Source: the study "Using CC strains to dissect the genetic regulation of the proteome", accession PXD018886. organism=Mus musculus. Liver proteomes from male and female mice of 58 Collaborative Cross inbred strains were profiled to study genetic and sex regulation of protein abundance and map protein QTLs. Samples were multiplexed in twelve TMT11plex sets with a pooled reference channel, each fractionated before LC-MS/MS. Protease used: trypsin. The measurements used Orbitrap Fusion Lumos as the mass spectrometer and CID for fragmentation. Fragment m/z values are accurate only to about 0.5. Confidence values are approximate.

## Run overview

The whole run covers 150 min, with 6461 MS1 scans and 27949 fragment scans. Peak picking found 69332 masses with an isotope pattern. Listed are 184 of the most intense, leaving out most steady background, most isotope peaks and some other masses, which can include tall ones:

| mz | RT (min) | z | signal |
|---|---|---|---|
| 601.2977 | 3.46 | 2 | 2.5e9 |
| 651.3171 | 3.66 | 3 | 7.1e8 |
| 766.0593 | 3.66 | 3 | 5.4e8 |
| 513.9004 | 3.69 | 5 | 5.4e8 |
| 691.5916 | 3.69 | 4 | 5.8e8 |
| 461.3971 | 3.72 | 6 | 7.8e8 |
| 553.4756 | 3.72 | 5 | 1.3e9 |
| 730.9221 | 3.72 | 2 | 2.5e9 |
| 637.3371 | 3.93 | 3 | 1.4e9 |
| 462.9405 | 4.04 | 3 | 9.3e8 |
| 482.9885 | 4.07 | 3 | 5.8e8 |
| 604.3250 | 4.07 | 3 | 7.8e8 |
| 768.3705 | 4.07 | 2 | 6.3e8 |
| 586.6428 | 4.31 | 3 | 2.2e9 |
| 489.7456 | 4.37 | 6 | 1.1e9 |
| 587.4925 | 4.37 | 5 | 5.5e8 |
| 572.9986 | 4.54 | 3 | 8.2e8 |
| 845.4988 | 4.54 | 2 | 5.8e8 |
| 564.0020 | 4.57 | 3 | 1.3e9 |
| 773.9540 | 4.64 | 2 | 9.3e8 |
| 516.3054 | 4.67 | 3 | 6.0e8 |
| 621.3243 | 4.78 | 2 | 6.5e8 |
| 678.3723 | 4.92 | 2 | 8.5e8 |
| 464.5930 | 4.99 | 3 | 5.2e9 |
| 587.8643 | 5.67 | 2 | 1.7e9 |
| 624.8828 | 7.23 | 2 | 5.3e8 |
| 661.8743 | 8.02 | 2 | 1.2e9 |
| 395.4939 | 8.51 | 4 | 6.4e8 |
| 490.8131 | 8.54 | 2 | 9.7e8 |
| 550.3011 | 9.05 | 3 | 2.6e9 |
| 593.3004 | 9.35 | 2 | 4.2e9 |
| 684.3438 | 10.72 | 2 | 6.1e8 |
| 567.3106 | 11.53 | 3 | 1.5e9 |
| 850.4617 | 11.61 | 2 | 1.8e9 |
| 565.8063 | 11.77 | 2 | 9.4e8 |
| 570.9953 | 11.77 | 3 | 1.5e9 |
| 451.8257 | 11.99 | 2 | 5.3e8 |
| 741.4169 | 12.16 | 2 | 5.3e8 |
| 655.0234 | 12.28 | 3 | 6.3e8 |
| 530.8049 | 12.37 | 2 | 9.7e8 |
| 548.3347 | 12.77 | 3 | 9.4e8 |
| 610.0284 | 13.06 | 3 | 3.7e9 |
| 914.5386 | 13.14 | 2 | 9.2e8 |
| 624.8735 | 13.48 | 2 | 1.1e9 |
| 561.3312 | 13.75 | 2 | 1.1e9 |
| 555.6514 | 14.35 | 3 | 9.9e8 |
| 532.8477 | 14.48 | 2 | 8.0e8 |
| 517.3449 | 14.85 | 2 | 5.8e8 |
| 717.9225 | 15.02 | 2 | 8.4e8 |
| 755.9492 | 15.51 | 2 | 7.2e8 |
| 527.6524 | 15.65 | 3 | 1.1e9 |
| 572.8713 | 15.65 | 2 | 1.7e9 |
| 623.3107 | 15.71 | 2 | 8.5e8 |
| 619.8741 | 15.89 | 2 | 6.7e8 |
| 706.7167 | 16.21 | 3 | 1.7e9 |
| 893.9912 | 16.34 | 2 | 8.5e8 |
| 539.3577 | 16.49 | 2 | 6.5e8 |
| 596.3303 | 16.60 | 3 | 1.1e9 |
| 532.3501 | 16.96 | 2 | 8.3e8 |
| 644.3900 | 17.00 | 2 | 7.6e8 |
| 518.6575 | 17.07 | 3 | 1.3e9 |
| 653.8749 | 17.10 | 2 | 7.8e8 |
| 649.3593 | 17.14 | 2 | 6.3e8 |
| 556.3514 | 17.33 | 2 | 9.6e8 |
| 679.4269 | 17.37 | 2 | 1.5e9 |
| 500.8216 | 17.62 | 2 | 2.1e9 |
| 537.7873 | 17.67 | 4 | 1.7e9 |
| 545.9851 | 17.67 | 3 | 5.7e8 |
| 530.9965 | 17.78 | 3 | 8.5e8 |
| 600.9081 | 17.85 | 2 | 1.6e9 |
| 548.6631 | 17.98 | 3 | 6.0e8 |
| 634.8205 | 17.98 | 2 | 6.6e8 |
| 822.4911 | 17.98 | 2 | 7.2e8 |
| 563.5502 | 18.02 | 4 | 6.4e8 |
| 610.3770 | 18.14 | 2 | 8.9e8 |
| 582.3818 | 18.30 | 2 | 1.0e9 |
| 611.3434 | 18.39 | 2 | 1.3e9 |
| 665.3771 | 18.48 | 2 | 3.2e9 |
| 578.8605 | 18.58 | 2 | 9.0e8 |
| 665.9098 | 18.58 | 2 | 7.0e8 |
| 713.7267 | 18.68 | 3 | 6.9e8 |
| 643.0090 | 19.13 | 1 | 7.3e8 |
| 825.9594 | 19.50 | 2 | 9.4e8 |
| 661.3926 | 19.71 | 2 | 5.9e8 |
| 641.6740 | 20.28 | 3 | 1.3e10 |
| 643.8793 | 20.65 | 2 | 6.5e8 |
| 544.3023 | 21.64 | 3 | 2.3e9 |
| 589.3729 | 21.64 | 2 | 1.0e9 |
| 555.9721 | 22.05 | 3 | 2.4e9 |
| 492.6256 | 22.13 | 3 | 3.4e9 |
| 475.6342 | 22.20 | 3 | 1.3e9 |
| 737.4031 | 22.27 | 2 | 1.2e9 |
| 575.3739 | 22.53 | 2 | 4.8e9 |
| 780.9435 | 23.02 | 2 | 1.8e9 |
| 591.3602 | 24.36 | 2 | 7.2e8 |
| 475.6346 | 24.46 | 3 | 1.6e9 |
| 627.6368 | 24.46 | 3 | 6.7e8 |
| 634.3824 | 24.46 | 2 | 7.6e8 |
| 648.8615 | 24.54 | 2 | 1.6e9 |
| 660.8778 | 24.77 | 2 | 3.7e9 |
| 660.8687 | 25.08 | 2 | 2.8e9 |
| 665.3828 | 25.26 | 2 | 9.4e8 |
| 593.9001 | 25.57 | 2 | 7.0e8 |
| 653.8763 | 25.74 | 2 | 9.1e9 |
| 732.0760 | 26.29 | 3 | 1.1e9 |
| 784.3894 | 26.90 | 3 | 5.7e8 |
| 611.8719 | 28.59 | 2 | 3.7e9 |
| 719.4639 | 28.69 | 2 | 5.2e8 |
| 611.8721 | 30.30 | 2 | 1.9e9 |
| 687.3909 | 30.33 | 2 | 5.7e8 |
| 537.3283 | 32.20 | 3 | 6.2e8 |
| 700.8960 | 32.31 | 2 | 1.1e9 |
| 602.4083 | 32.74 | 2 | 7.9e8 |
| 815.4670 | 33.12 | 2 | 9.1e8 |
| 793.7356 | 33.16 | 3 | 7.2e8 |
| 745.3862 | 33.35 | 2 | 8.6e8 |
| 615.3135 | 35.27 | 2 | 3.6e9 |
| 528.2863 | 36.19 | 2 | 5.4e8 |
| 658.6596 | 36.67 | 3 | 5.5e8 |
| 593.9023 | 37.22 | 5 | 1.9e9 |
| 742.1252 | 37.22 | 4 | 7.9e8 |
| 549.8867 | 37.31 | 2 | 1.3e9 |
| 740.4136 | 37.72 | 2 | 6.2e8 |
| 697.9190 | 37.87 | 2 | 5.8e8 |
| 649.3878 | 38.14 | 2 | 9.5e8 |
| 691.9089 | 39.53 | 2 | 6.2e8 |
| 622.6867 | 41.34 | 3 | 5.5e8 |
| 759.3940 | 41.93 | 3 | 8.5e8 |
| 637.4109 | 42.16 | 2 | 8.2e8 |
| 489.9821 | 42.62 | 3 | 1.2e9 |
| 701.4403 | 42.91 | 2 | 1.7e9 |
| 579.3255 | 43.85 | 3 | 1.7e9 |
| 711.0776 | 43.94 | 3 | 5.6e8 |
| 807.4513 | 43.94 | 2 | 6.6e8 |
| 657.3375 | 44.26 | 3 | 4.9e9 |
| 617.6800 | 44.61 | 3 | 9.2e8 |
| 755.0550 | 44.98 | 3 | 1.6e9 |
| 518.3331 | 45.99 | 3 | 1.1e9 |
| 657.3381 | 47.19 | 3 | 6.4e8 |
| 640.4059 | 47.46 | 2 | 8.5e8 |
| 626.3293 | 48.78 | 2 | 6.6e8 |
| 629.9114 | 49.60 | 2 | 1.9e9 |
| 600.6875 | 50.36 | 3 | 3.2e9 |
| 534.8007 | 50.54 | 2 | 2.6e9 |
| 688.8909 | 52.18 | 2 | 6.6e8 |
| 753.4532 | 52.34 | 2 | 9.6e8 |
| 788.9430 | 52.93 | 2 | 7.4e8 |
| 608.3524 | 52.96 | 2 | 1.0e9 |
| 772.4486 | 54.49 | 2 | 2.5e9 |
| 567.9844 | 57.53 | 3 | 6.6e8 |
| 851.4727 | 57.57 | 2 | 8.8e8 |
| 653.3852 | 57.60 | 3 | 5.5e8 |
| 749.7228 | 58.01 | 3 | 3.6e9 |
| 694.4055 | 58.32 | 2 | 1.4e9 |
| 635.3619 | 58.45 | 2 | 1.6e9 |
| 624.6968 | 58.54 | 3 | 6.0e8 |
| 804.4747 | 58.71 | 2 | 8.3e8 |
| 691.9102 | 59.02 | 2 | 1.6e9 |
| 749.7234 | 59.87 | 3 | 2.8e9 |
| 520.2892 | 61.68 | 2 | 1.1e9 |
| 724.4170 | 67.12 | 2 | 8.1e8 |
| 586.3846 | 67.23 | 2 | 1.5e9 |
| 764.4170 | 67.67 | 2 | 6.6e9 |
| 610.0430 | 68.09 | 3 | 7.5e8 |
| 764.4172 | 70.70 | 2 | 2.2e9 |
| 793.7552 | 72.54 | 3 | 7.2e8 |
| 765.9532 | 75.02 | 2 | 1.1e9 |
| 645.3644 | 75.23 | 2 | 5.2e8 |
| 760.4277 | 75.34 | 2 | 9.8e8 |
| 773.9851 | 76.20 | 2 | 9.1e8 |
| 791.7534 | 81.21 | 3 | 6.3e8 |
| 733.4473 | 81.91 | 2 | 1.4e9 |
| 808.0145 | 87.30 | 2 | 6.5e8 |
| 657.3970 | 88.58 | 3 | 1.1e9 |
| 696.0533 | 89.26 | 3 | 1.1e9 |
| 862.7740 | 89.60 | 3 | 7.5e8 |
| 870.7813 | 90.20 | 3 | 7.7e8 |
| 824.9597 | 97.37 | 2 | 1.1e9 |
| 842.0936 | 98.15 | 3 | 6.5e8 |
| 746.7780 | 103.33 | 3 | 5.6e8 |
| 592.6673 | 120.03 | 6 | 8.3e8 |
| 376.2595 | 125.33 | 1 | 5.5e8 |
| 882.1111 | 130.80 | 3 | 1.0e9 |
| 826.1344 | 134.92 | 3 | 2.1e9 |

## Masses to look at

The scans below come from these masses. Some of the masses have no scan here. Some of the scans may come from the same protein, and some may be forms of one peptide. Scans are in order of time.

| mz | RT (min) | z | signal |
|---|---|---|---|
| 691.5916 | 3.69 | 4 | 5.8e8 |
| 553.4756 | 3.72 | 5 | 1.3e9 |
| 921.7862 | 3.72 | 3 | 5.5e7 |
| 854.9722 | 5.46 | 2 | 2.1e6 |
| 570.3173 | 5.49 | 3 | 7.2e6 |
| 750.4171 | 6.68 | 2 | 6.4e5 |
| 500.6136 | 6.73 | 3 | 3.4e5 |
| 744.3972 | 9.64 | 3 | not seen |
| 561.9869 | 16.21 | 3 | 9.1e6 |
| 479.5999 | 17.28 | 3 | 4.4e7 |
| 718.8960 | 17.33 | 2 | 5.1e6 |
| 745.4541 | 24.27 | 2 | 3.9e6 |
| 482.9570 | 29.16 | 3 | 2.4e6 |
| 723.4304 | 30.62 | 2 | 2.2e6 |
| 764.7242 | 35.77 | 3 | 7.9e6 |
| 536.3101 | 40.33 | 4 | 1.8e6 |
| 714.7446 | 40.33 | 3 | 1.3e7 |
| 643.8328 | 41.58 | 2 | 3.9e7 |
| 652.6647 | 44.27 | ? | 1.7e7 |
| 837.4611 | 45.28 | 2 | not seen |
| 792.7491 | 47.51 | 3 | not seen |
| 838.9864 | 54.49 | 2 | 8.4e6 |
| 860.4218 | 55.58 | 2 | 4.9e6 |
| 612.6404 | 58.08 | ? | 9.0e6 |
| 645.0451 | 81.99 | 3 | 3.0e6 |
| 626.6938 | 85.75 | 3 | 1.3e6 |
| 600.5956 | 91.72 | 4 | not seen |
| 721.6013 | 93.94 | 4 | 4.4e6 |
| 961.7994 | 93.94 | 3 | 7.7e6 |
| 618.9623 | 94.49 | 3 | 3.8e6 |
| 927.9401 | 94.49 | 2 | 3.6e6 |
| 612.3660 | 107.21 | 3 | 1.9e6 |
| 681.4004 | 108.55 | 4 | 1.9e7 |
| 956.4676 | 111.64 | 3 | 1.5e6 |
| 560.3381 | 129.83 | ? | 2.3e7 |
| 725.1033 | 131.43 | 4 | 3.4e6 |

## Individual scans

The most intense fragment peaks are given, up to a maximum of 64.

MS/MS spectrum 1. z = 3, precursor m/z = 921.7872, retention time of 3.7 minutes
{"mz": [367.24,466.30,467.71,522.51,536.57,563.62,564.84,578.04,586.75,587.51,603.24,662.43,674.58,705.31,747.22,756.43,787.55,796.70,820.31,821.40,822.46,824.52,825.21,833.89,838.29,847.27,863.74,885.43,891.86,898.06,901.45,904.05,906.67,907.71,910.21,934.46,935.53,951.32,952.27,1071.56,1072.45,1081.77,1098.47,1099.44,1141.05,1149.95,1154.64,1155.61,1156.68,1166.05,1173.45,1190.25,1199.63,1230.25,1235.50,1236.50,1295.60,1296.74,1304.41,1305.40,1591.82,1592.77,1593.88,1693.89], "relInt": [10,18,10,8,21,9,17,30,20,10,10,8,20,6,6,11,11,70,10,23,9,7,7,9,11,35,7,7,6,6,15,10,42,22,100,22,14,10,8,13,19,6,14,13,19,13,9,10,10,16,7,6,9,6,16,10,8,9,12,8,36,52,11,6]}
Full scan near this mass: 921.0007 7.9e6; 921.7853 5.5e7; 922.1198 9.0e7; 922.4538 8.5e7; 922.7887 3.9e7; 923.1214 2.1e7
Fragment matches: 367.24: b1+ | 466.30: b2+ | 467.71: b6++ | 536.57: b7++ | 586.75: b8++ | 603.24: b3+ | 662.43: y5+ | 705.31: b11-H2O++ | 787.55: y13-H2O++ | 796.70: y13++ | 820.31: b19+++ | 821.40: b5+ | 822.46: b5+ M+1 | 824.52: b13-H2O++ | 833.89: b13++ | 847.27: y14++ | 863.74: b20+++ | 898.06: b14-H2O++ | 906.67: b14++ or y15-H2O++ | 934.46: b6+ | 935.53: b6+ M+1 | 951.32: y7+ | 1071.56: b7+ | 1072.45: y18-NH3++ or y18-H2O++ | 1098.47: y8+ | 1149.95: y19++ | 1154.64: b8-H2O+ | 1166.05: b18++ | 1190.25: y20-H2O++ | 1235.50: y9+ | 1236.50: y9+ M+1 | 1295.60: b20++ | 1591.82: y13+
Suggested sequence: (+229.16)-HVHAFIHTPTGTHFC(+57.02)EVEQMR
Match confidence: 0.99

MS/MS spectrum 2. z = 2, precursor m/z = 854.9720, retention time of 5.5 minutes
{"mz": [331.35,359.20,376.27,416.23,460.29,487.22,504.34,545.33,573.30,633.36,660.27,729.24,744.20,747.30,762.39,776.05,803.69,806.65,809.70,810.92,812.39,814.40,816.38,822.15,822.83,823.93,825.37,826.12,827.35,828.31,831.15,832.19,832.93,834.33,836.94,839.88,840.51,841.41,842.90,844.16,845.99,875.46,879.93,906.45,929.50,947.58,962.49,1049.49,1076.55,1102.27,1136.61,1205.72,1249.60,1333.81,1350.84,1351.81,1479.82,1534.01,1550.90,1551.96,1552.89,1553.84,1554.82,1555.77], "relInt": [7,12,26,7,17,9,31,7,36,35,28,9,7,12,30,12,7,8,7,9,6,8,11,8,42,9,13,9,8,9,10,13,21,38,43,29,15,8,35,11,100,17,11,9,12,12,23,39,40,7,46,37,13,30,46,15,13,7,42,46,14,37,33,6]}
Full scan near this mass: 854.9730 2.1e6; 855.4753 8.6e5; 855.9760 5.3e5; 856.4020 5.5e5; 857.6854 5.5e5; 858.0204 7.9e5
Fragment matches: 331.35: a1+ | 359.20: b1+ | 376.27: y1+ | 460.29: b2+ | 487.22: y2-NH3+ | 504.34: y2+ | 545.33: a3+ | 573.30: b3+ | 633.36: y3+ | 660.27: b4+ | 747.30: b5+ | 762.39: y4+ | 816.38: b6-H2O+ | 834.33: b6+ | 845.99: parent-H2O++ | 875.46: y5+ | 929.50: b7-H2O+ | 947.58: b7+ | 962.49: y6+ | 1049.49: y7+ | 1076.55: b8+ | 1136.61: y8+ | 1205.72: b9+ | 1249.60: y9+ | 1350.84: y10+ | 1351.81: y10+ M+1
Suggested sequence: (+229.16)-ETLSSSLEEQK(+229.16)
Match confidence: 0.99

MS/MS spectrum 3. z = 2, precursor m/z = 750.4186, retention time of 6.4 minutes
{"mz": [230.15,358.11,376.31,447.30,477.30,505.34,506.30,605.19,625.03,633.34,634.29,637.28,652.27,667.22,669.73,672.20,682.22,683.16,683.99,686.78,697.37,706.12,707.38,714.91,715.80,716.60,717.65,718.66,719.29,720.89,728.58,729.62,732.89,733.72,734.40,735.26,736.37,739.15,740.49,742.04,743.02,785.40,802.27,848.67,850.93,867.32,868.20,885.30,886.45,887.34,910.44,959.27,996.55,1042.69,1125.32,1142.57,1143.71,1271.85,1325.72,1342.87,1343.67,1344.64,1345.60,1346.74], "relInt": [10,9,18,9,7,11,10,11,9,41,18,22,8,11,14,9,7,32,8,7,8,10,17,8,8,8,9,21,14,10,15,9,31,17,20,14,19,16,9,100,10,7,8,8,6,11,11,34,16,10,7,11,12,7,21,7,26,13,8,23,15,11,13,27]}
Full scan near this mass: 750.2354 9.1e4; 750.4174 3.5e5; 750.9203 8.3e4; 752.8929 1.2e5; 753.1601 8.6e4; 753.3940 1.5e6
Fragment matches: 358.11: b1+ | 376.31: y1+ | 477.30: a2+ | 505.34: y2+ or b2+ | 605.19: a3+ | 633.34: b3+ | 634.29: b3+ M+1 | 652.27: y3+ | 848.67: b5+ | 867.32: y5+ | 1142.57: y7+
Suggested sequence: (+229.16)-QFQSQFEK(+229.16)
Match confidence: 0.98

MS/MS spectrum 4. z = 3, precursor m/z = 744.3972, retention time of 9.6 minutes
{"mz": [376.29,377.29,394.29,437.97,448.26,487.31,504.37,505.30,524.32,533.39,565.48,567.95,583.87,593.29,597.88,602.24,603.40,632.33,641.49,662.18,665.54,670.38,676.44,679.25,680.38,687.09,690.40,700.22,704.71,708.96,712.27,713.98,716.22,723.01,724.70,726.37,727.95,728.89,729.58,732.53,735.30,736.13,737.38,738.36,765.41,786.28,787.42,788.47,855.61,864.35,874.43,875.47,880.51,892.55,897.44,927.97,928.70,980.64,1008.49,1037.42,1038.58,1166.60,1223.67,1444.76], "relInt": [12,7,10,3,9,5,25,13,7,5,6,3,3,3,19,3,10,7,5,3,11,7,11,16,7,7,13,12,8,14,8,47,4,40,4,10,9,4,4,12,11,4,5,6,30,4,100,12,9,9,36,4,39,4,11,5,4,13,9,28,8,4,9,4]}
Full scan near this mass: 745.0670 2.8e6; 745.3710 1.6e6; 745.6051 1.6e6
Fragment matches: 376.29: y1+ | 394.29: y5++ | 437.97: y6++ | 487.31: y2-NH3+ | 504.37: y2+ | 524.32: b8-H2O++ | 533.39: b8++ | 583.87: y8++ | 597.88: b9++ | 603.40: y3+ | 670.38: b10-H2O++ | 679.25: b10++ | 690.40: y4+ | 713.98: b11-H2O++ | 723.01: b11++ | 787.42: y5+ | 788.47: y5+ M+1 | 855.61: b14-H2O++ | 864.35: b14++ | 874.43: y6+ | 875.47: y6+ M+1 | 928.70: b15++ | 1008.49: b7+ | 1037.42: y7+ | 1038.58: y7+ M+1 | 1166.60: y8+ | 1223.67: y9+ | 1444.76: b11+
Suggested sequence: FAGPYDK(+229.16)GEYSPSVQK(+229.16)
Match confidence: 0.99

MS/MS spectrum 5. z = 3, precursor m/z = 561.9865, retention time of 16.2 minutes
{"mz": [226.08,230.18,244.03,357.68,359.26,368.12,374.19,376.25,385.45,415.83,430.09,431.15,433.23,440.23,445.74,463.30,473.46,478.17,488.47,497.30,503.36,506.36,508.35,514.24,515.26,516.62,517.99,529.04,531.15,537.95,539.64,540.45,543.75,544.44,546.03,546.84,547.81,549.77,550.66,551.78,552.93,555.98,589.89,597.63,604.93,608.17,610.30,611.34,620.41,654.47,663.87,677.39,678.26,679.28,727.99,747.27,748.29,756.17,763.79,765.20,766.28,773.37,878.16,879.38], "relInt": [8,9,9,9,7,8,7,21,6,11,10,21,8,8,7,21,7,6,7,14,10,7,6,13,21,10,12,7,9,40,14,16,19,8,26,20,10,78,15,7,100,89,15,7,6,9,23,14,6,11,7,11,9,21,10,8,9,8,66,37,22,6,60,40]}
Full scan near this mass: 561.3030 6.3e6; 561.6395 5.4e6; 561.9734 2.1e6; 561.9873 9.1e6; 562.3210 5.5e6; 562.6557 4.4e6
Fragment matches: 359.26: y1-NH3+ | 376.25: y1+ | 430.09: b5++ | 463.30: y2+ or y6++ | 473.46: b6++ | 537.95: b7++ | 555.98: parent-H2O+++ | 610.30: y3+
Suggested sequence: (+229.16)-RPEFVSEFSK(+229.16)
Match confidence: 0.90

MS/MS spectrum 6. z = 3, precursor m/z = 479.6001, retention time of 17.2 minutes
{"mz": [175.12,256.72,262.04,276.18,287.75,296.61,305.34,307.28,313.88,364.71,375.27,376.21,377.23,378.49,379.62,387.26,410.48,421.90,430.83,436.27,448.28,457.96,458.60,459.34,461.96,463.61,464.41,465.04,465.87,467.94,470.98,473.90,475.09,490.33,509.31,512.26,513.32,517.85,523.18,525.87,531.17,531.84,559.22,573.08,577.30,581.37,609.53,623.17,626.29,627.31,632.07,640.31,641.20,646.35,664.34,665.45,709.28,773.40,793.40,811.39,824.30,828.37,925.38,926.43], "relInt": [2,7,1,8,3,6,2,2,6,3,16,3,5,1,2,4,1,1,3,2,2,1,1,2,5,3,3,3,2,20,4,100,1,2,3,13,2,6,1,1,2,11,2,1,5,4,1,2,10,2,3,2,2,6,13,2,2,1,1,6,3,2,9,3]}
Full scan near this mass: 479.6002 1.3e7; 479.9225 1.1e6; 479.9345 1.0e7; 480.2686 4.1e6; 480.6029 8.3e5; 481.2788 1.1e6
Fragment matches: 256.72: y4++ | 276.18: y2+ | 313.88: y5++ | 375.27: y3+ | 376.21: y3+ M+1 | 377.23: b1+ | 387.26: y6++ | 430.83: y7++ | 473.90: parent-H2O+++ | 490.33: b2+ | 512.26: y4+ | 513.32: y4+ M+1 | 531.84: b7++ | 577.30: b3+ | 581.37: b8++ | 626.29: y5+ | 627.31: y5+ M+1 | 646.35: b4-H2O+ | 664.34: b4+ | 665.45: b4+ M+1 | 773.40: y6+ | 811.39: b5+ | 925.38: b6+ | 926.43: b6+ M+1
Suggested sequence: (+229.16)-FLSSFNHVTR
Match confidence: 0.99

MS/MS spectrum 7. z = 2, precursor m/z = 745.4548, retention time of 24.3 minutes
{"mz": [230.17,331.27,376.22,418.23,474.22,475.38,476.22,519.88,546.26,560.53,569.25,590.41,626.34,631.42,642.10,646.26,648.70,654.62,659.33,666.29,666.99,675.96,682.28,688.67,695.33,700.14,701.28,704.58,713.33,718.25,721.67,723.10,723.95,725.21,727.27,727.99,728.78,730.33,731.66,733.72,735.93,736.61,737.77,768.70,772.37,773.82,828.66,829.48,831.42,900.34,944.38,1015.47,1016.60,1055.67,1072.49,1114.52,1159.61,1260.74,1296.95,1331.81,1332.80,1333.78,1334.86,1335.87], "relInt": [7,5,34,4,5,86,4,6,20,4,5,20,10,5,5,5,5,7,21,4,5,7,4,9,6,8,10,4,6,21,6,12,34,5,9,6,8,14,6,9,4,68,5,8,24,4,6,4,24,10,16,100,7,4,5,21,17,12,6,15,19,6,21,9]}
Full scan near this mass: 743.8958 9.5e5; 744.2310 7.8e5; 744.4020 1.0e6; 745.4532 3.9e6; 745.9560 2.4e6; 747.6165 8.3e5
Fragment matches: 331.27: b1+ | 376.22: y1+ | 418.23: b2+ | 475.38: y2+ | 476.22: y2+ M+1 | 546.26: b3+ | 590.41: y3+ | 659.33: b4+ | 701.28: y4-NH3+ | 718.25: y4+ | 736.61: parent-H2O++ | 772.37: b5+ | 831.42: y5+ | 900.34: b6+ | 944.38: y6+ | 1015.47: b7+ | 1016.60: b7+ M+1 | 1072.49: y7+ | 1114.52: b8+ | 1159.61: y8+
Suggested sequence: (+229.16)-TSQLLQDVK(+229.16)
Match confidence: 0.99

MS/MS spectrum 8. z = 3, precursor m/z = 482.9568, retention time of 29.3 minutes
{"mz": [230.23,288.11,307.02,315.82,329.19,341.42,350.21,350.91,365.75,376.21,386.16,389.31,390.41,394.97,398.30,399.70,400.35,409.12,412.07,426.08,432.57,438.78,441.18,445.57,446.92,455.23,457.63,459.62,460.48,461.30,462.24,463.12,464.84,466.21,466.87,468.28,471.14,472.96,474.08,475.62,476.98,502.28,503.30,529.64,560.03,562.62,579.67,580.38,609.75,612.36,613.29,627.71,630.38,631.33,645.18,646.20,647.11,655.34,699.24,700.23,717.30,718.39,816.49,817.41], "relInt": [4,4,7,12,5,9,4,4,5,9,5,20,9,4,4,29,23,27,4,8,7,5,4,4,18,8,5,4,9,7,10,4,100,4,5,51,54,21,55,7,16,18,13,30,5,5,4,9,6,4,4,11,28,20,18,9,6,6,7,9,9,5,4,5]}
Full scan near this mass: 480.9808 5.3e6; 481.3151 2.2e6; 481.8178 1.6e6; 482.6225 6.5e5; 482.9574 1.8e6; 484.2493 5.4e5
Fragment matches: 315.82: y5++ | 389.31: y3+ | 409.12: y7++ or b6++ | 472.96: b7++ | 476.98: parent-H2O+++ | 502.28: y4+ | 529.64: b8++ | 630.38: b4+ or y5+ | 717.30: b5+ | 718.39: b5+ M+1
Suggested sequence: (+229.16)-EVATSVQLTLR via the M+1 peak
Match confidence: 0.98

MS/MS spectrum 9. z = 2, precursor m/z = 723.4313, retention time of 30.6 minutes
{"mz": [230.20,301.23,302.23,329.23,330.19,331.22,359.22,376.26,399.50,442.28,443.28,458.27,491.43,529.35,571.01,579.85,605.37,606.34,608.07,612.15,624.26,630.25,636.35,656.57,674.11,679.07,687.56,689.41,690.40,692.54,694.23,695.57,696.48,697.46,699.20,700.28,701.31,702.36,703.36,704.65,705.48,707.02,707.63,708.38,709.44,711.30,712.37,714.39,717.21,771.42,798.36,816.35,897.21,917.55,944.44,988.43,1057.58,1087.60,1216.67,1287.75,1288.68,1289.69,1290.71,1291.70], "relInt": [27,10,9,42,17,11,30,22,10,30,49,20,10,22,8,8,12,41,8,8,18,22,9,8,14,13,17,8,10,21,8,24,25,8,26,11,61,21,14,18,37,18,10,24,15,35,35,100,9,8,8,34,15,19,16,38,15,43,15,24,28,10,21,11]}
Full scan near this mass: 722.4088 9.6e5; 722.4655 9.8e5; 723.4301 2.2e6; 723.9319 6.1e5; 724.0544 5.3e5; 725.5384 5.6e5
Fragment matches: 359.22: b1+ | 458.27: b2+ | 529.35: b3+ | 630.25: b4+ or y5+ | 689.41: a5+ | 699.20: b5-H2O+ | 700.28: b5-H2O+ M+1 | 714.39: parent-H2O++ | 717.21: b5+ | 798.36: b6-H2O+ or y7-H2O+ | 816.35: y7+ | 917.55: y8+ | 944.44: b7+ | 988.43: y9+ | 1057.58: b8+ | 1087.60: y10+
Suggested sequence: (+229.16)-EVATSVQLTLR
Match confidence: 0.99

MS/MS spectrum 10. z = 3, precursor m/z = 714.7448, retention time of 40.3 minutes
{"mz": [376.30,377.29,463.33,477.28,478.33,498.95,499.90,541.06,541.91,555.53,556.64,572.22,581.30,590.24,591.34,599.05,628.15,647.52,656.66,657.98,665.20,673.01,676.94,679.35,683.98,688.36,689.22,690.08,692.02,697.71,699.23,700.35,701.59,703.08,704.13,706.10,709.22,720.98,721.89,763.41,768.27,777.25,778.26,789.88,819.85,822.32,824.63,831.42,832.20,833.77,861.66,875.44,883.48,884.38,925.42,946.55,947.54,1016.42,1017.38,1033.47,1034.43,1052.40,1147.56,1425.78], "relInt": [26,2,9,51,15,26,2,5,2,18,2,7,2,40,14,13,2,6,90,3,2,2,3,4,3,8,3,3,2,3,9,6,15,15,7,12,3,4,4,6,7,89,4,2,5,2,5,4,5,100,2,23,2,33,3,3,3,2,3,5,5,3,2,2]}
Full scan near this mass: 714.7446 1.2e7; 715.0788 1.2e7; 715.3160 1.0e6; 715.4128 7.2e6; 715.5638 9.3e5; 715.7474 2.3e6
Fragment matches: 376.30: y1+ | 377.29: y1+ M+1 | 463.33: b6++ | 477.28: y2+ | 478.33: y2+ M+1 | 498.95: b7++ | 555.53: b8++ | 581.30: b3+ | 590.24: y3+ | 591.34: y3+ M+1 | 599.05: b9++ | 656.66: b10++ | 701.59: y4-NH3+ | 777.25: b12++ | 831.42: y5+ | 833.77: b13++ | 875.44: b14-NH3++ or b14-H2O++ | 884.38: b14++ | 925.42: b6+ | 946.55: y6+ | 1033.47: y7+
Suggested sequence: (+229.16)-LTHSEQALSDLQLTK(+229.16)
Match confidence: 0.99

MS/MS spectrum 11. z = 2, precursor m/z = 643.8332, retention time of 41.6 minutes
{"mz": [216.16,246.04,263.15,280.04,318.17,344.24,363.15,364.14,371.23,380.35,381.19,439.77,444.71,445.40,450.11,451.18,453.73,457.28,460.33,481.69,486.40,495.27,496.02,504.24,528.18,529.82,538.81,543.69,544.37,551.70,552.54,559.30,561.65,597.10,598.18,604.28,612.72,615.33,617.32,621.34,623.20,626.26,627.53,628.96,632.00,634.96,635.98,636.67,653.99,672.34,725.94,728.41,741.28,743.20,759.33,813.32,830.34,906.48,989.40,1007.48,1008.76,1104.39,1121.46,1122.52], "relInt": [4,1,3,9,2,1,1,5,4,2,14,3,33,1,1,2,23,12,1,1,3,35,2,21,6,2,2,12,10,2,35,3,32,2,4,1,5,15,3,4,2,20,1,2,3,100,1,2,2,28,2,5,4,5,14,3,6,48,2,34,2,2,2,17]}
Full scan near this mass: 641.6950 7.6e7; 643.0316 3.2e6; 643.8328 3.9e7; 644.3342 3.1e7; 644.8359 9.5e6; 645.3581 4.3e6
Fragment matches: 263.15: y2-NH3+ | 280.04: y2+ | 364.14: y3-NH3+ | 381.19: y3+ | 457.28: b2+ | 528.18: y4+ | 544.37: b3+ | 598.18: y5-NH3+ | 615.33: y5+ | 634.96: parent-H2O++ | 672.34: b4+ | 741.28: b5-H2O+ | 743.20: y6+ | 759.33: b5+ | 813.32: y7-NH3+ | 830.34: y7+ | 906.48: b6+ | 1007.48: b7+
Suggested sequence: (+229.16)-NISQSFTNF
Match confidence: 0.99

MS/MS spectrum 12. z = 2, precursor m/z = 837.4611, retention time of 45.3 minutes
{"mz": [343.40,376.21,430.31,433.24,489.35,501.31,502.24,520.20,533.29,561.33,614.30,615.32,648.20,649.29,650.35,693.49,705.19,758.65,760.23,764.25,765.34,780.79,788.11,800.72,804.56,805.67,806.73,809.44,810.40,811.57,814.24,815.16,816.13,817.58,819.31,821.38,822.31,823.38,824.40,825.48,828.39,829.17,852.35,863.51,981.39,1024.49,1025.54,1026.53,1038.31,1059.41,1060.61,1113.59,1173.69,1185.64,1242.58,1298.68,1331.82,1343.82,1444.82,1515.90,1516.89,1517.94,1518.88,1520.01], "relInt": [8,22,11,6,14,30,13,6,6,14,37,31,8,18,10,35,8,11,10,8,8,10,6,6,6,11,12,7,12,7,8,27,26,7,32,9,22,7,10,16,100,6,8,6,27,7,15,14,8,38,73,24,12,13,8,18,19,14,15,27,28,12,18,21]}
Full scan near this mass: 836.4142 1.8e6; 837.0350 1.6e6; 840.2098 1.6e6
Fragment matches: 376.21: y1+ | 489.35: y2+ | 533.29: a3+ | 561.33: b3+ | 648.20: b4+ | 693.49: y4+ | 705.19: b5+ | 804.56: y5-H2O+ | 822.31: y5+ | 823.38: y5+ M+1 | 824.40: a6+ | 828.39: parent-H2O++ | 852.35: b6+ | 981.39: b7+ | 1038.31: b8+ | 1113.59: y8+ | 1185.64: b9+ | 1242.58: y9+ | 1298.68: b10+ | 1343.82: y10+
Suggested sequence: (+229.16)-TTQ(+0.98)SGFEGFLK(+229.16)
Match confidence: 0.95

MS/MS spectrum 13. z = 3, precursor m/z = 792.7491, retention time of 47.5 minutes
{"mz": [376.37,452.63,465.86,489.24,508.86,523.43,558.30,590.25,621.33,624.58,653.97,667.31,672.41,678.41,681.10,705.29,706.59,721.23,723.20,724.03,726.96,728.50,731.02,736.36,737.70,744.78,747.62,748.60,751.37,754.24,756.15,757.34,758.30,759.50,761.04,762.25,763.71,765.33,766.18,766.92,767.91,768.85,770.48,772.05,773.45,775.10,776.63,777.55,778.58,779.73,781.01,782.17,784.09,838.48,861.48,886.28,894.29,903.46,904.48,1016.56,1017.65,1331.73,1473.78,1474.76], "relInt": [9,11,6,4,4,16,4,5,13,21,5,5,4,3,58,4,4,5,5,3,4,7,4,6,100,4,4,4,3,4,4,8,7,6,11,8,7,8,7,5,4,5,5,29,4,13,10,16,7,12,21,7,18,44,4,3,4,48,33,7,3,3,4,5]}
Fragment matches: 376.37: y1+ | 452.63: y6++ | 465.86: b6++ | 489.24: y2+ | 508.86: y7++ | 523.43: b7++ | 621.33: b3+ | 624.58: b9++ | 681.10: b10++ | 705.29: y4+ | 737.70: b11++ | 903.46: y6+ | 904.48: y6+ M+1 | 1331.73: y10+ | 1473.78: b11+ | 1474.76: b11+ M+1
Suggested sequence: (+229.16)-DYLHGDN(+0.98)SDIIPTDTIK(+229.16)
Match confidence: 0.95

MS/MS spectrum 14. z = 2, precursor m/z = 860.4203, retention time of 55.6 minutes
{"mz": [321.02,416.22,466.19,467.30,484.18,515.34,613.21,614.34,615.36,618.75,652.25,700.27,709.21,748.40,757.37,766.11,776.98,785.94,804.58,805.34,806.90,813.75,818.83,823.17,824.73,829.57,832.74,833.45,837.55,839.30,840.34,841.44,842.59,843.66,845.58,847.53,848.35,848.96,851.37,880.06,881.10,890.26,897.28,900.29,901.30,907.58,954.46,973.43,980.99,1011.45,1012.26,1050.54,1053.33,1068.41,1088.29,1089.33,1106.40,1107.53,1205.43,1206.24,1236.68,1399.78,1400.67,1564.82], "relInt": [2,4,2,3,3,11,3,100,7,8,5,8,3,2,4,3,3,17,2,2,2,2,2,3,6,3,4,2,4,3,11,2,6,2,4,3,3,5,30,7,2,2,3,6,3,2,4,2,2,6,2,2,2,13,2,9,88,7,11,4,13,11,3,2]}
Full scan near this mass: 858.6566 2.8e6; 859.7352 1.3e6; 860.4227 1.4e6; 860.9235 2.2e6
Fragment matches: 321.02: y3+ | 416.22: b1+ | 466.19: y4-H2O+ | 484.18: y4+ | 515.34: b2+ | 614.34: b3+ | 615.36: b3+ M+1 | 652.25: y6+ | 709.21: y7+ | 766.11: y8+ | 823.17: y9+ | 840.34: b5+ | 841.44: b5+ M+1 | 851.37: parent-H2O++ | 897.28: b6+ | 954.46: b7+ | 1011.45: b8+ | 1012.26: b8+ M+1 | 1050.54: b9-H2O+ | 1068.41: b9+ | 1089.33: y12-NH3+ | 1106.40: y12+ | 1107.53: y12+ M+1 | 1205.43: y13+ | 1206.24: y13+ M+1 | 1236.68: b11+ | 1399.78: b12+ | 1400.67: b12+ M+1
Suggested sequence: (+229.16)-WVVPEGGGGPAYNGM
Match confidence: 0.99

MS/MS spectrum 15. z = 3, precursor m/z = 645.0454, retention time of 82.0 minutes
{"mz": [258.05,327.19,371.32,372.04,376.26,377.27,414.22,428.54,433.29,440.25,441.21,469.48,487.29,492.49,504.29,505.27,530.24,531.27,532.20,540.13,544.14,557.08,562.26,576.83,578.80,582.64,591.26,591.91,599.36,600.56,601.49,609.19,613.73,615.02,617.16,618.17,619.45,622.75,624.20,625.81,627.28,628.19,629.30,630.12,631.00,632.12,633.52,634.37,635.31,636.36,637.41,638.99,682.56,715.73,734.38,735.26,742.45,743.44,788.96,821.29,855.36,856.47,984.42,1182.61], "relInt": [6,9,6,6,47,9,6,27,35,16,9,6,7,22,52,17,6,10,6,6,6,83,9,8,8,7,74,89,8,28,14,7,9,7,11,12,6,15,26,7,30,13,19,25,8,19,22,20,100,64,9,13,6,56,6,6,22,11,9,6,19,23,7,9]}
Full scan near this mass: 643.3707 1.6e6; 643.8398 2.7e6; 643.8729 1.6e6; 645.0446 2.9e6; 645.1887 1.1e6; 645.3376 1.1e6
Fragment matches: 376.26: y1+ | 377.27: y1+ M+1 | 414.22: b2+ | 428.54: b6++ | 487.29: y2-NH3+ | 492.49: b7++ | 504.29: y2+ | 505.27: y2+ M+1 | 557.08: b8++ | 591.26: b9-H2O++ | 600.56: b9++ | 629.30: b4+ | 635.31: y3+ | 638.99: parent-H2O+++ | 715.73: b11++ | 734.38: y4+ | 742.45: b5+ | 743.44: b5+ M+1 | 821.29: y5+ | 855.36: b6+ | 1182.61: b9-NH3+
Suggested sequence: (+229.16)-AISQILQESVMQK(+229.16)
Match confidence: 0.99

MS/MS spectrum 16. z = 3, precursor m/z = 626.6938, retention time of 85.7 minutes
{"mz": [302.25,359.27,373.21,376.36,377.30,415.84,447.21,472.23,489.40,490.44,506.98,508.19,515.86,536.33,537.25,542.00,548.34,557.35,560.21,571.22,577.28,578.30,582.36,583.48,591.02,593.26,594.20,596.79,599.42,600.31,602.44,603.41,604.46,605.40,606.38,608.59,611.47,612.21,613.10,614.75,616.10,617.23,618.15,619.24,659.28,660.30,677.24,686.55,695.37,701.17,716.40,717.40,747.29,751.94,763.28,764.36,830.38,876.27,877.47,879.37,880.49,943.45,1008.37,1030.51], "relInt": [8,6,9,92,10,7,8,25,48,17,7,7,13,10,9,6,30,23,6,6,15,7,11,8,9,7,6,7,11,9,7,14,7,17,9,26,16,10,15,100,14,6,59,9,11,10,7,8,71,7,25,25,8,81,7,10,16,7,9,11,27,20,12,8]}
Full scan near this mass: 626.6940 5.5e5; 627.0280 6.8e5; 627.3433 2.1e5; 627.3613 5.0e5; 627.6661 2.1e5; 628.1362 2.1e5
Fragment matches: 359.27: y1-NH3+ | 376.36: y1+ | 377.30: y1+ M+1 | 472.23: b7++ or y2-NH3+ | 489.40: y2+ | 490.44: y2+ M+1 | 515.86: b8++ or y7-H2O++ | 557.35: b9-H2O++ | 602.44: b4+ | 618.15: y3+ | 619.24: y3+ M+1 | 695.37: b11++ | 701.17: b5+ | 747.29: y4+ | 751.94: b12++ | 830.38: b6+ | 943.45: b7+ | 1030.51: b8+
Suggested sequence: (+229.16)-LGAMVEISTEELK(+229.16)
Match confidence: 0.99

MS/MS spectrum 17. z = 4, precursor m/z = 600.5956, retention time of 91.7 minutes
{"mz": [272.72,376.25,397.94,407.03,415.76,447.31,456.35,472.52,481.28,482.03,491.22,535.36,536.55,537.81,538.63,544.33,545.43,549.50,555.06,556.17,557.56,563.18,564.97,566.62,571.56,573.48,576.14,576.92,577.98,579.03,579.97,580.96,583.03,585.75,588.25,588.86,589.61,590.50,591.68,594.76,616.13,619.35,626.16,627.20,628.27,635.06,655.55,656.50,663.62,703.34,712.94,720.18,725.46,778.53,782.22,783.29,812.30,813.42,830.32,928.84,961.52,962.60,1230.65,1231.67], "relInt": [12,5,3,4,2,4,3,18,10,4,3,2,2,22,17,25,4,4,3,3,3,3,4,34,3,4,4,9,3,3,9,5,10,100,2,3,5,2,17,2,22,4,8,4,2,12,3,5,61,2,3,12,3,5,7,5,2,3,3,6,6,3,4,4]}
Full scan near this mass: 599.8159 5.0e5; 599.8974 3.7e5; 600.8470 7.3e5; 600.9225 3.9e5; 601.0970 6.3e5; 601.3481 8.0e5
Fragment matches: 272.72: y3++ | 376.25: y1+ | 447.31: y2+ | 456.35: b2+ | 481.28: b7++ | 537.81: b8++ | 544.33: y3+ | 545.43: y3+ M+1 | 566.62: b9++ | 585.75: y9++ | 616.13: b10++ | 626.16: y10-H2O++ or y10-NH3++ | 635.06: y10++ | 656.50: b4+ | 663.62: y11++ | 720.18: y12++ | 725.46: b5-H2O+ | 961.52: b7+ | 962.60: b7+ M+1 | 1230.65: b10+ | 1231.67: b10+ M+1
Suggested sequence: (+229.16)-IITVSSMLGVPAQEEAPAK(+229.16)
Match confidence: 0.99

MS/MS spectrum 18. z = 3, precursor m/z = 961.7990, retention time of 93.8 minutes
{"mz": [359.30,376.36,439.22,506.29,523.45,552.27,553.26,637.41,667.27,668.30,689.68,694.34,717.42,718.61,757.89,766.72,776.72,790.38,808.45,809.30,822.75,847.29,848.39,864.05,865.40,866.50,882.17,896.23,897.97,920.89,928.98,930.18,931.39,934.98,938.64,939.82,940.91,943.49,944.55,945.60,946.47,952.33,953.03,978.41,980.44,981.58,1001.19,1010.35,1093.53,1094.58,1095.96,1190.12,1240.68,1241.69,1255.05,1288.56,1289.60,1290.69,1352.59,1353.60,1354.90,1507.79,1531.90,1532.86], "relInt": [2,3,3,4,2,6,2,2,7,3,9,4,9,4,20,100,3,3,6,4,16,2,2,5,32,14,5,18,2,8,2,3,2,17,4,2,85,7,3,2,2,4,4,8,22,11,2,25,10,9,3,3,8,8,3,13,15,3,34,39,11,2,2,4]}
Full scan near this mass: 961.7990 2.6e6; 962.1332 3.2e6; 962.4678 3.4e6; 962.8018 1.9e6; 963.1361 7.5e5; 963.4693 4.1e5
Fragment matches: 376.36: y1+ | 523.45: y2+ | 637.41: y3+ | 689.68: y10++ | 694.34: y4+ | 717.42: b4+ | 718.61: b4+ M+1 | 757.89: y12-NH3++ or y12-H2O++ | 766.72: y12++ | 790.38: y5-H2O+ | 808.45: y5+ | 809.30: y5+ M+1 | 822.75: b12++ | 848.39: y6-NH3+ | 865.40: y6+ | 866.50: y6+ M+1 | 896.23: b13++ | 943.49: b6+ | 944.55: b6+ M+1 | 980.44: y7+ | 981.58: y7+ M+1 | 1010.35: b15++ | 1093.53: y8+ | 1240.68: y9+ | 1241.69: y9+ M+1 | 1352.59: b9+ | 1531.90: y12+
Suggested sequence: (+229.16)-EFPNPEM(+15.99)FDPGHFLN(+0.98)GNGNFK(+229.16)
Match confidence: 0.95

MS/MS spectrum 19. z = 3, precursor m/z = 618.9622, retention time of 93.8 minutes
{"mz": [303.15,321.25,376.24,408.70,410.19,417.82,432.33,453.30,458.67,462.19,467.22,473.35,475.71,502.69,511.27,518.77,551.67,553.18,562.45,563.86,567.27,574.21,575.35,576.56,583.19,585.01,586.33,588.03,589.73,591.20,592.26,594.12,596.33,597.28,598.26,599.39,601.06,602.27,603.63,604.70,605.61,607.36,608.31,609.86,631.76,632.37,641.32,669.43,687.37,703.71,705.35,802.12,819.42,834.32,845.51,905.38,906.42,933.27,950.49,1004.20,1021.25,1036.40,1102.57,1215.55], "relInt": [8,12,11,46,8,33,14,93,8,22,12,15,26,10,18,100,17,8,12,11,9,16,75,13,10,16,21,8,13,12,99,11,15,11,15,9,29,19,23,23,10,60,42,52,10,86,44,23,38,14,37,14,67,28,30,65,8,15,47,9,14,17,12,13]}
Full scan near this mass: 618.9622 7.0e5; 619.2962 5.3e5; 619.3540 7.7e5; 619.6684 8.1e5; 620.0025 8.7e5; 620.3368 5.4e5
Fragment matches: 303.15: y2+ | 410.19: y6++ | 432.33: y3+ | 453.30: b6++ | 475.71: y7++ | 511.27: y8++ | 518.77: b7++ | 574.21: y4-H2O+ | 585.01: y9++ | 586.33: b3+ | 592.26: y4+ | 632.37: b9++ | 669.43: b4-H2O+ | 687.37: b4+ | 705.35: y5+ | 819.42: y6+ | 834.32: b5+ | 845.51: b12++ | 905.38: b6+ | 906.42: b6+ M+1 | 950.49: y7+ | 1036.40: b7+
Suggested sequence: (+229.16)-NIETFAMNIC(+57.02)EHF
Match confidence: 0.99

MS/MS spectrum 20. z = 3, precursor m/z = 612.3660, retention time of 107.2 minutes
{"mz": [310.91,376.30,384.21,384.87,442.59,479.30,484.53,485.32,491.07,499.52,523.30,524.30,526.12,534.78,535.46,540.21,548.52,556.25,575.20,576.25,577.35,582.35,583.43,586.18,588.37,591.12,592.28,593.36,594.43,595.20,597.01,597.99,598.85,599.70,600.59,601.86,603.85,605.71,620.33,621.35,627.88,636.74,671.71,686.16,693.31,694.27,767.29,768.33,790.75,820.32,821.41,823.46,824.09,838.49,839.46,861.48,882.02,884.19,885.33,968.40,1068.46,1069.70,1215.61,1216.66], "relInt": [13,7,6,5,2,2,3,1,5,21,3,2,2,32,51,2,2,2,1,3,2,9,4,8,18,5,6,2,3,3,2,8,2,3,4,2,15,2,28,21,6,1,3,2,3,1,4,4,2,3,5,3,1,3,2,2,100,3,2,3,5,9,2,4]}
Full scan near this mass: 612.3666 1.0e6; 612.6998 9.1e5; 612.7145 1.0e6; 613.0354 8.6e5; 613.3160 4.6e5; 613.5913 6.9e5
Fragment matches: 310.91: y3++ | 376.30: y1+ | 384.21: y4++ | 442.59: b7++ | 499.52: b8++ | 523.30: y2+ | 534.78: b9++ | 620.33: y3+ | 767.29: y4+ | 820.32: y5-H2O+ | 821.41: y5-NH3+ | 838.49: y5+ | 839.46: y5+ M+1 | 884.19: b7+ | 885.33: b7+ M+1 | 1068.46: b9+
Suggested sequence: (+229.16)-IAAIDNGLAFPFK(+229.16)
Match confidence: 0.99

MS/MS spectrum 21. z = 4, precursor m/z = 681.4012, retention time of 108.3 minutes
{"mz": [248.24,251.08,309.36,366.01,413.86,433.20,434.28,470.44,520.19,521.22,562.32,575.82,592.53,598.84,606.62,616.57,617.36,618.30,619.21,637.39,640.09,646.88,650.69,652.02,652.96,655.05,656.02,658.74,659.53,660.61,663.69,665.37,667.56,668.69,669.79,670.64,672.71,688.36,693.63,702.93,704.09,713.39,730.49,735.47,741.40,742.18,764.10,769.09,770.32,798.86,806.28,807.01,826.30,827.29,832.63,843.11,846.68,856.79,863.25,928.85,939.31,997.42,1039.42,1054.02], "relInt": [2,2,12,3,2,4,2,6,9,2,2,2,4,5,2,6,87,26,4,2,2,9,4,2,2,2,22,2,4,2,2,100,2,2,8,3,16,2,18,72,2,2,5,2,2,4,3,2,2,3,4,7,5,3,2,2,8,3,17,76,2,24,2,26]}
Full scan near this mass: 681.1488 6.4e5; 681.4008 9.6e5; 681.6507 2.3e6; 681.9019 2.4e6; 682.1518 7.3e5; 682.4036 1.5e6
Fragment matches: none
Suggested sequence: not identified

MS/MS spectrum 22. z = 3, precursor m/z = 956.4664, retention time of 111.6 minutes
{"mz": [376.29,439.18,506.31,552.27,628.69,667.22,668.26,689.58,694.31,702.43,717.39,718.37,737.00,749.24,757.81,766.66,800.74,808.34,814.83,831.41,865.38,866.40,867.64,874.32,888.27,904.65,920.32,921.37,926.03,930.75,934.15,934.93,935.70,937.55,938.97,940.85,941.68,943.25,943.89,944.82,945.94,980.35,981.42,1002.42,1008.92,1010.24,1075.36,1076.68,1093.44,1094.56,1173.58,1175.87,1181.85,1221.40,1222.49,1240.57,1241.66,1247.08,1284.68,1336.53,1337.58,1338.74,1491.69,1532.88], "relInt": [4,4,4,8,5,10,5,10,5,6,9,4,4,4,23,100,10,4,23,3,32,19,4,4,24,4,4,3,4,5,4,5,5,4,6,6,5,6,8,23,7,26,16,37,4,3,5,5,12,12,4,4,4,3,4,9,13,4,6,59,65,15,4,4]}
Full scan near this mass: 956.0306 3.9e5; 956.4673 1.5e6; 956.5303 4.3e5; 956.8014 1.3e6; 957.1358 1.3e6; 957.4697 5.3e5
Relative to scan 18, this peptide measures about 16.00 Da lighter. Shared peaks include scan 18's y4+, y5+, y6+, y7+, y8+, y9+, y10++ and y12++. Moved by the same mass, divided by the ion's charge: that scan's b9+ to 1336.53, b15++ to 1002.42.
Fragment matches: 376.29: y1+ | 689.58: y10++ | 694.31: y4+ | 717.39: b4+ or b10++ | 757.81: y12-NH3++ or y12-H2O++ | 766.66: y12++ | 808.34: y5+ | 814.83: b12++ or y13-H2O++ | 865.38: y6+ | 866.40: y6+ M+1 | 888.27: b13++ or y14-H2O++ | 943.25: b6+ | 944.82: b14++ | 980.35: y7+ | 981.42: y7+ M+1 | 1002.42: b15++ | 1093.44: y8+ | 1221.40: b8+ | 1222.49: y9-H2O+ | 1240.57: y9+ | 1336.53: b9+
Suggested sequence: (+229.16)-EFPNPEMFDPGHFLN(+0.98)GNGNFK(+229.16)
Match confidence: 0.95

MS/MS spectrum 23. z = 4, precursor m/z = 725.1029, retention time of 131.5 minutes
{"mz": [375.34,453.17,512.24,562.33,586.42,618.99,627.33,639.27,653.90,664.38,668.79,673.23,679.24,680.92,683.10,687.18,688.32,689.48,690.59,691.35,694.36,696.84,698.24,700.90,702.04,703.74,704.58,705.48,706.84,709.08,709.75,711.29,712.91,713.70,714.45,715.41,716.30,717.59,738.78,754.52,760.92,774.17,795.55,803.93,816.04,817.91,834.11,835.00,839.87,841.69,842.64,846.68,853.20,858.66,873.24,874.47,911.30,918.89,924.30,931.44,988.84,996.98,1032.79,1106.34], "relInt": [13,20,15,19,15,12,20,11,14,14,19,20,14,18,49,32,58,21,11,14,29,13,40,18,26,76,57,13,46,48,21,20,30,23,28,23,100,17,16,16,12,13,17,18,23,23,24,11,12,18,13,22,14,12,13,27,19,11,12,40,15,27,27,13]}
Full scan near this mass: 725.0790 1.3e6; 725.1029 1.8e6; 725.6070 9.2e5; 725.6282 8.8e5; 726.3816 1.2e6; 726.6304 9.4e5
Relative to scan 19, this peptide measures about 1042.52 Da heavier. The peaks in common include scan 19's b3+ and b4+. Moved by the same mass, divided by the ion's charge: that scan's y6++ to 931.44 (y15++ here), y7++ to 996.98 (y16++ here), y8++ to 1032.79 (y17++ here), y9++ to 1106.34 (y18++ here).
Fragment matches: 375.34: y3+ | 512.24: y4+ | 586.42: b3+ | 627.33: y5+ | 687.18: b4+ | 817.91: y13++ | 874.47: y14++ | 918.89: b13++ | 931.44: y15++ | 996.98: y16++ | 1032.79: y17++ | 1106.34: y18++
Suggested sequence: (+229.16)-NIETFAMNIC(+57.02)EHFLSSFN(+0.98)HVTR
Match confidence: 0.98

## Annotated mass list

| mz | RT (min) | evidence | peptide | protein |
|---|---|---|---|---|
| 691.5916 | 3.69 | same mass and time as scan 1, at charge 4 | (+229.16)-HVHAFIHTPTGTHFC(+57.02)EVEQMR | Uox |
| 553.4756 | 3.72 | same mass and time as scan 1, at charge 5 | (+229.16)-HVHAFIHTPTGTHFC(+57.02)EVEQMR | Uox |
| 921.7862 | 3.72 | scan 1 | (+229.16)-HVHAFIHTPTGTHFC(+57.02)EVEQMR | Uox |
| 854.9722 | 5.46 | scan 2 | (+229.16)-ETLSSSLEEQK(+229.16) | Trip11 |
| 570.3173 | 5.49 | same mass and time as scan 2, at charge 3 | (+229.16)-ETLSSSLEEQK(+229.16) | Trip11 |
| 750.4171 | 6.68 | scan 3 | (+229.16)-QFQSQFEK(+229.16) | Pi4k2b |
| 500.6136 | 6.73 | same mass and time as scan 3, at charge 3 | (+229.16)-QFQSQFEK(+229.16) | Pi4k2b |
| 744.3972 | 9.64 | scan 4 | FAGPYDK(+229.16)GEYSPSVQK(+229.16) | Uox |
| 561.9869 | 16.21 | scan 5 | (+229.16)-RPEFVSEFSK(+229.16) | Syne2 |
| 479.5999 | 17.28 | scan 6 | (+229.16)-FLSSFNHVTR | Uox |
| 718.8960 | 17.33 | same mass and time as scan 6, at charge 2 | (+229.16)-FLSSFNHVTR | Uox |
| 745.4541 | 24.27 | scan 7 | (+229.16)-TSQLLQDVK(+229.16) | Syne2 |
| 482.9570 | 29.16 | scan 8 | (+229.16)-EVATSVQLTLR via the M+1 peak | Uox |
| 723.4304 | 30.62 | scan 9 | (+229.16)-EVATSVQLTLR | Uox |
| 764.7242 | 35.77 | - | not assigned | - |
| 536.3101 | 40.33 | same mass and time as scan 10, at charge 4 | (+229.16)-LTHSEQALSDLQLTK(+229.16) | Trip11 |
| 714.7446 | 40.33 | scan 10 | (+229.16)-LTHSEQALSDLQLTK(+229.16) | Trip11 |
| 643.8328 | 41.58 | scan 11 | (+229.16)-NISQSFTNF | Cyp2c29 |
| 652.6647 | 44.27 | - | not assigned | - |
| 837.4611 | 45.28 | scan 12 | (+229.16)-TTQ(+0.98)SGFEGFLK(+229.16) | Uox |
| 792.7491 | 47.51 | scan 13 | (+229.16)-DYLHGDN(+0.98)SDIIPTDTIK(+229.16) | Uox |
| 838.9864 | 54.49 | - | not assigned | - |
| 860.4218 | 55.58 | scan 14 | (+229.16)-WVVPEGGGGPAYNGM | Etfdh |
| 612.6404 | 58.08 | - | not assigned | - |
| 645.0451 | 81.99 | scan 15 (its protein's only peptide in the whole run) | (+229.16)-AISQILQESVMQK(+229.16) | Lrsam1 (rests on one peptide) |
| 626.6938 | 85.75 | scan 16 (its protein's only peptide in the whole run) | (+229.16)-LGAMVEISTEELK(+229.16) | Irak4 (rests on one peptide) |
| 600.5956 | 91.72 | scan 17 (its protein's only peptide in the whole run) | (+229.16)-IITVSSMLGVPAQEEAPAK(+229.16) | Thtpa (rests on one peptide) |
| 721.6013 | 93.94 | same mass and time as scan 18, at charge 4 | (+229.16)-EFPNPEM(+15.99)FDPGHFLN(+0.98)GNGNFK(+229.16) | Cyp2c29 |
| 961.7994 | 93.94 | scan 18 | (+229.16)-EFPNPEM(+15.99)FDPGHFLN(+0.98)GNGNFK(+229.16) | Cyp2c29 |
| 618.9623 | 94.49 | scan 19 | (+229.16)-NIETFAMNIC(+57.02)EHF | Uox |
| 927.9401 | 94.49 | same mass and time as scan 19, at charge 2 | (+229.16)-NIETFAMNIC(+57.02)EHF | Uox |
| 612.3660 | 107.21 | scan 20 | (+229.16)-IAAIDNGLAFPFK(+229.16) | Pi4k2b |
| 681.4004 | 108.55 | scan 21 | not assigned | - |
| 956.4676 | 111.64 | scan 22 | (+229.16)-EFPNPEMFDPGHFLN(+0.98)GNGNFK(+229.16) | Cyp2c29 |
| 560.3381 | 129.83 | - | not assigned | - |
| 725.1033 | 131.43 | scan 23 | (+229.16)-NIETFAMNIC(+57.02)EHFLSSFN(+0.98)HVTR | Uox |

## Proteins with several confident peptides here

- Scans 1, 4, 6, 8, 9, 12, 13, 19 and 23: 8 peptides of Uricase (Uox, P25688). These scans cover residues 42-52, 56-72, 86-107, 127-147, 165-175 and 221-236 of its 303 residues.
- Scans 2 and 10: 2 peptides of Thyroid hormone receptor interactor 11 (Trip11, B2RY51). These scans cover residues 564-578 and 791-801 of its 1976 residues.
- Scans 3 and 20: 2 peptides of Phosphatidylinositol 4-kinase type 2-beta (Pi4k2b, Q8CBQ5). These scans cover residues 273-280 and 328-340 of its 469 residues.
- Scans 5 and 7: 2 peptides of Nesprin-2 (Syne2, Q6ZWQ0). These scans cover residues 3960-3968 and 5654-5663 of its 6874 residues.
- Scans 11, 18 and 22: 2 peptides of Cytochrome P450 2C29 (Cyp2c29, Q64458). These scans cover residues 49-57 and 400-420 of its 490 residues.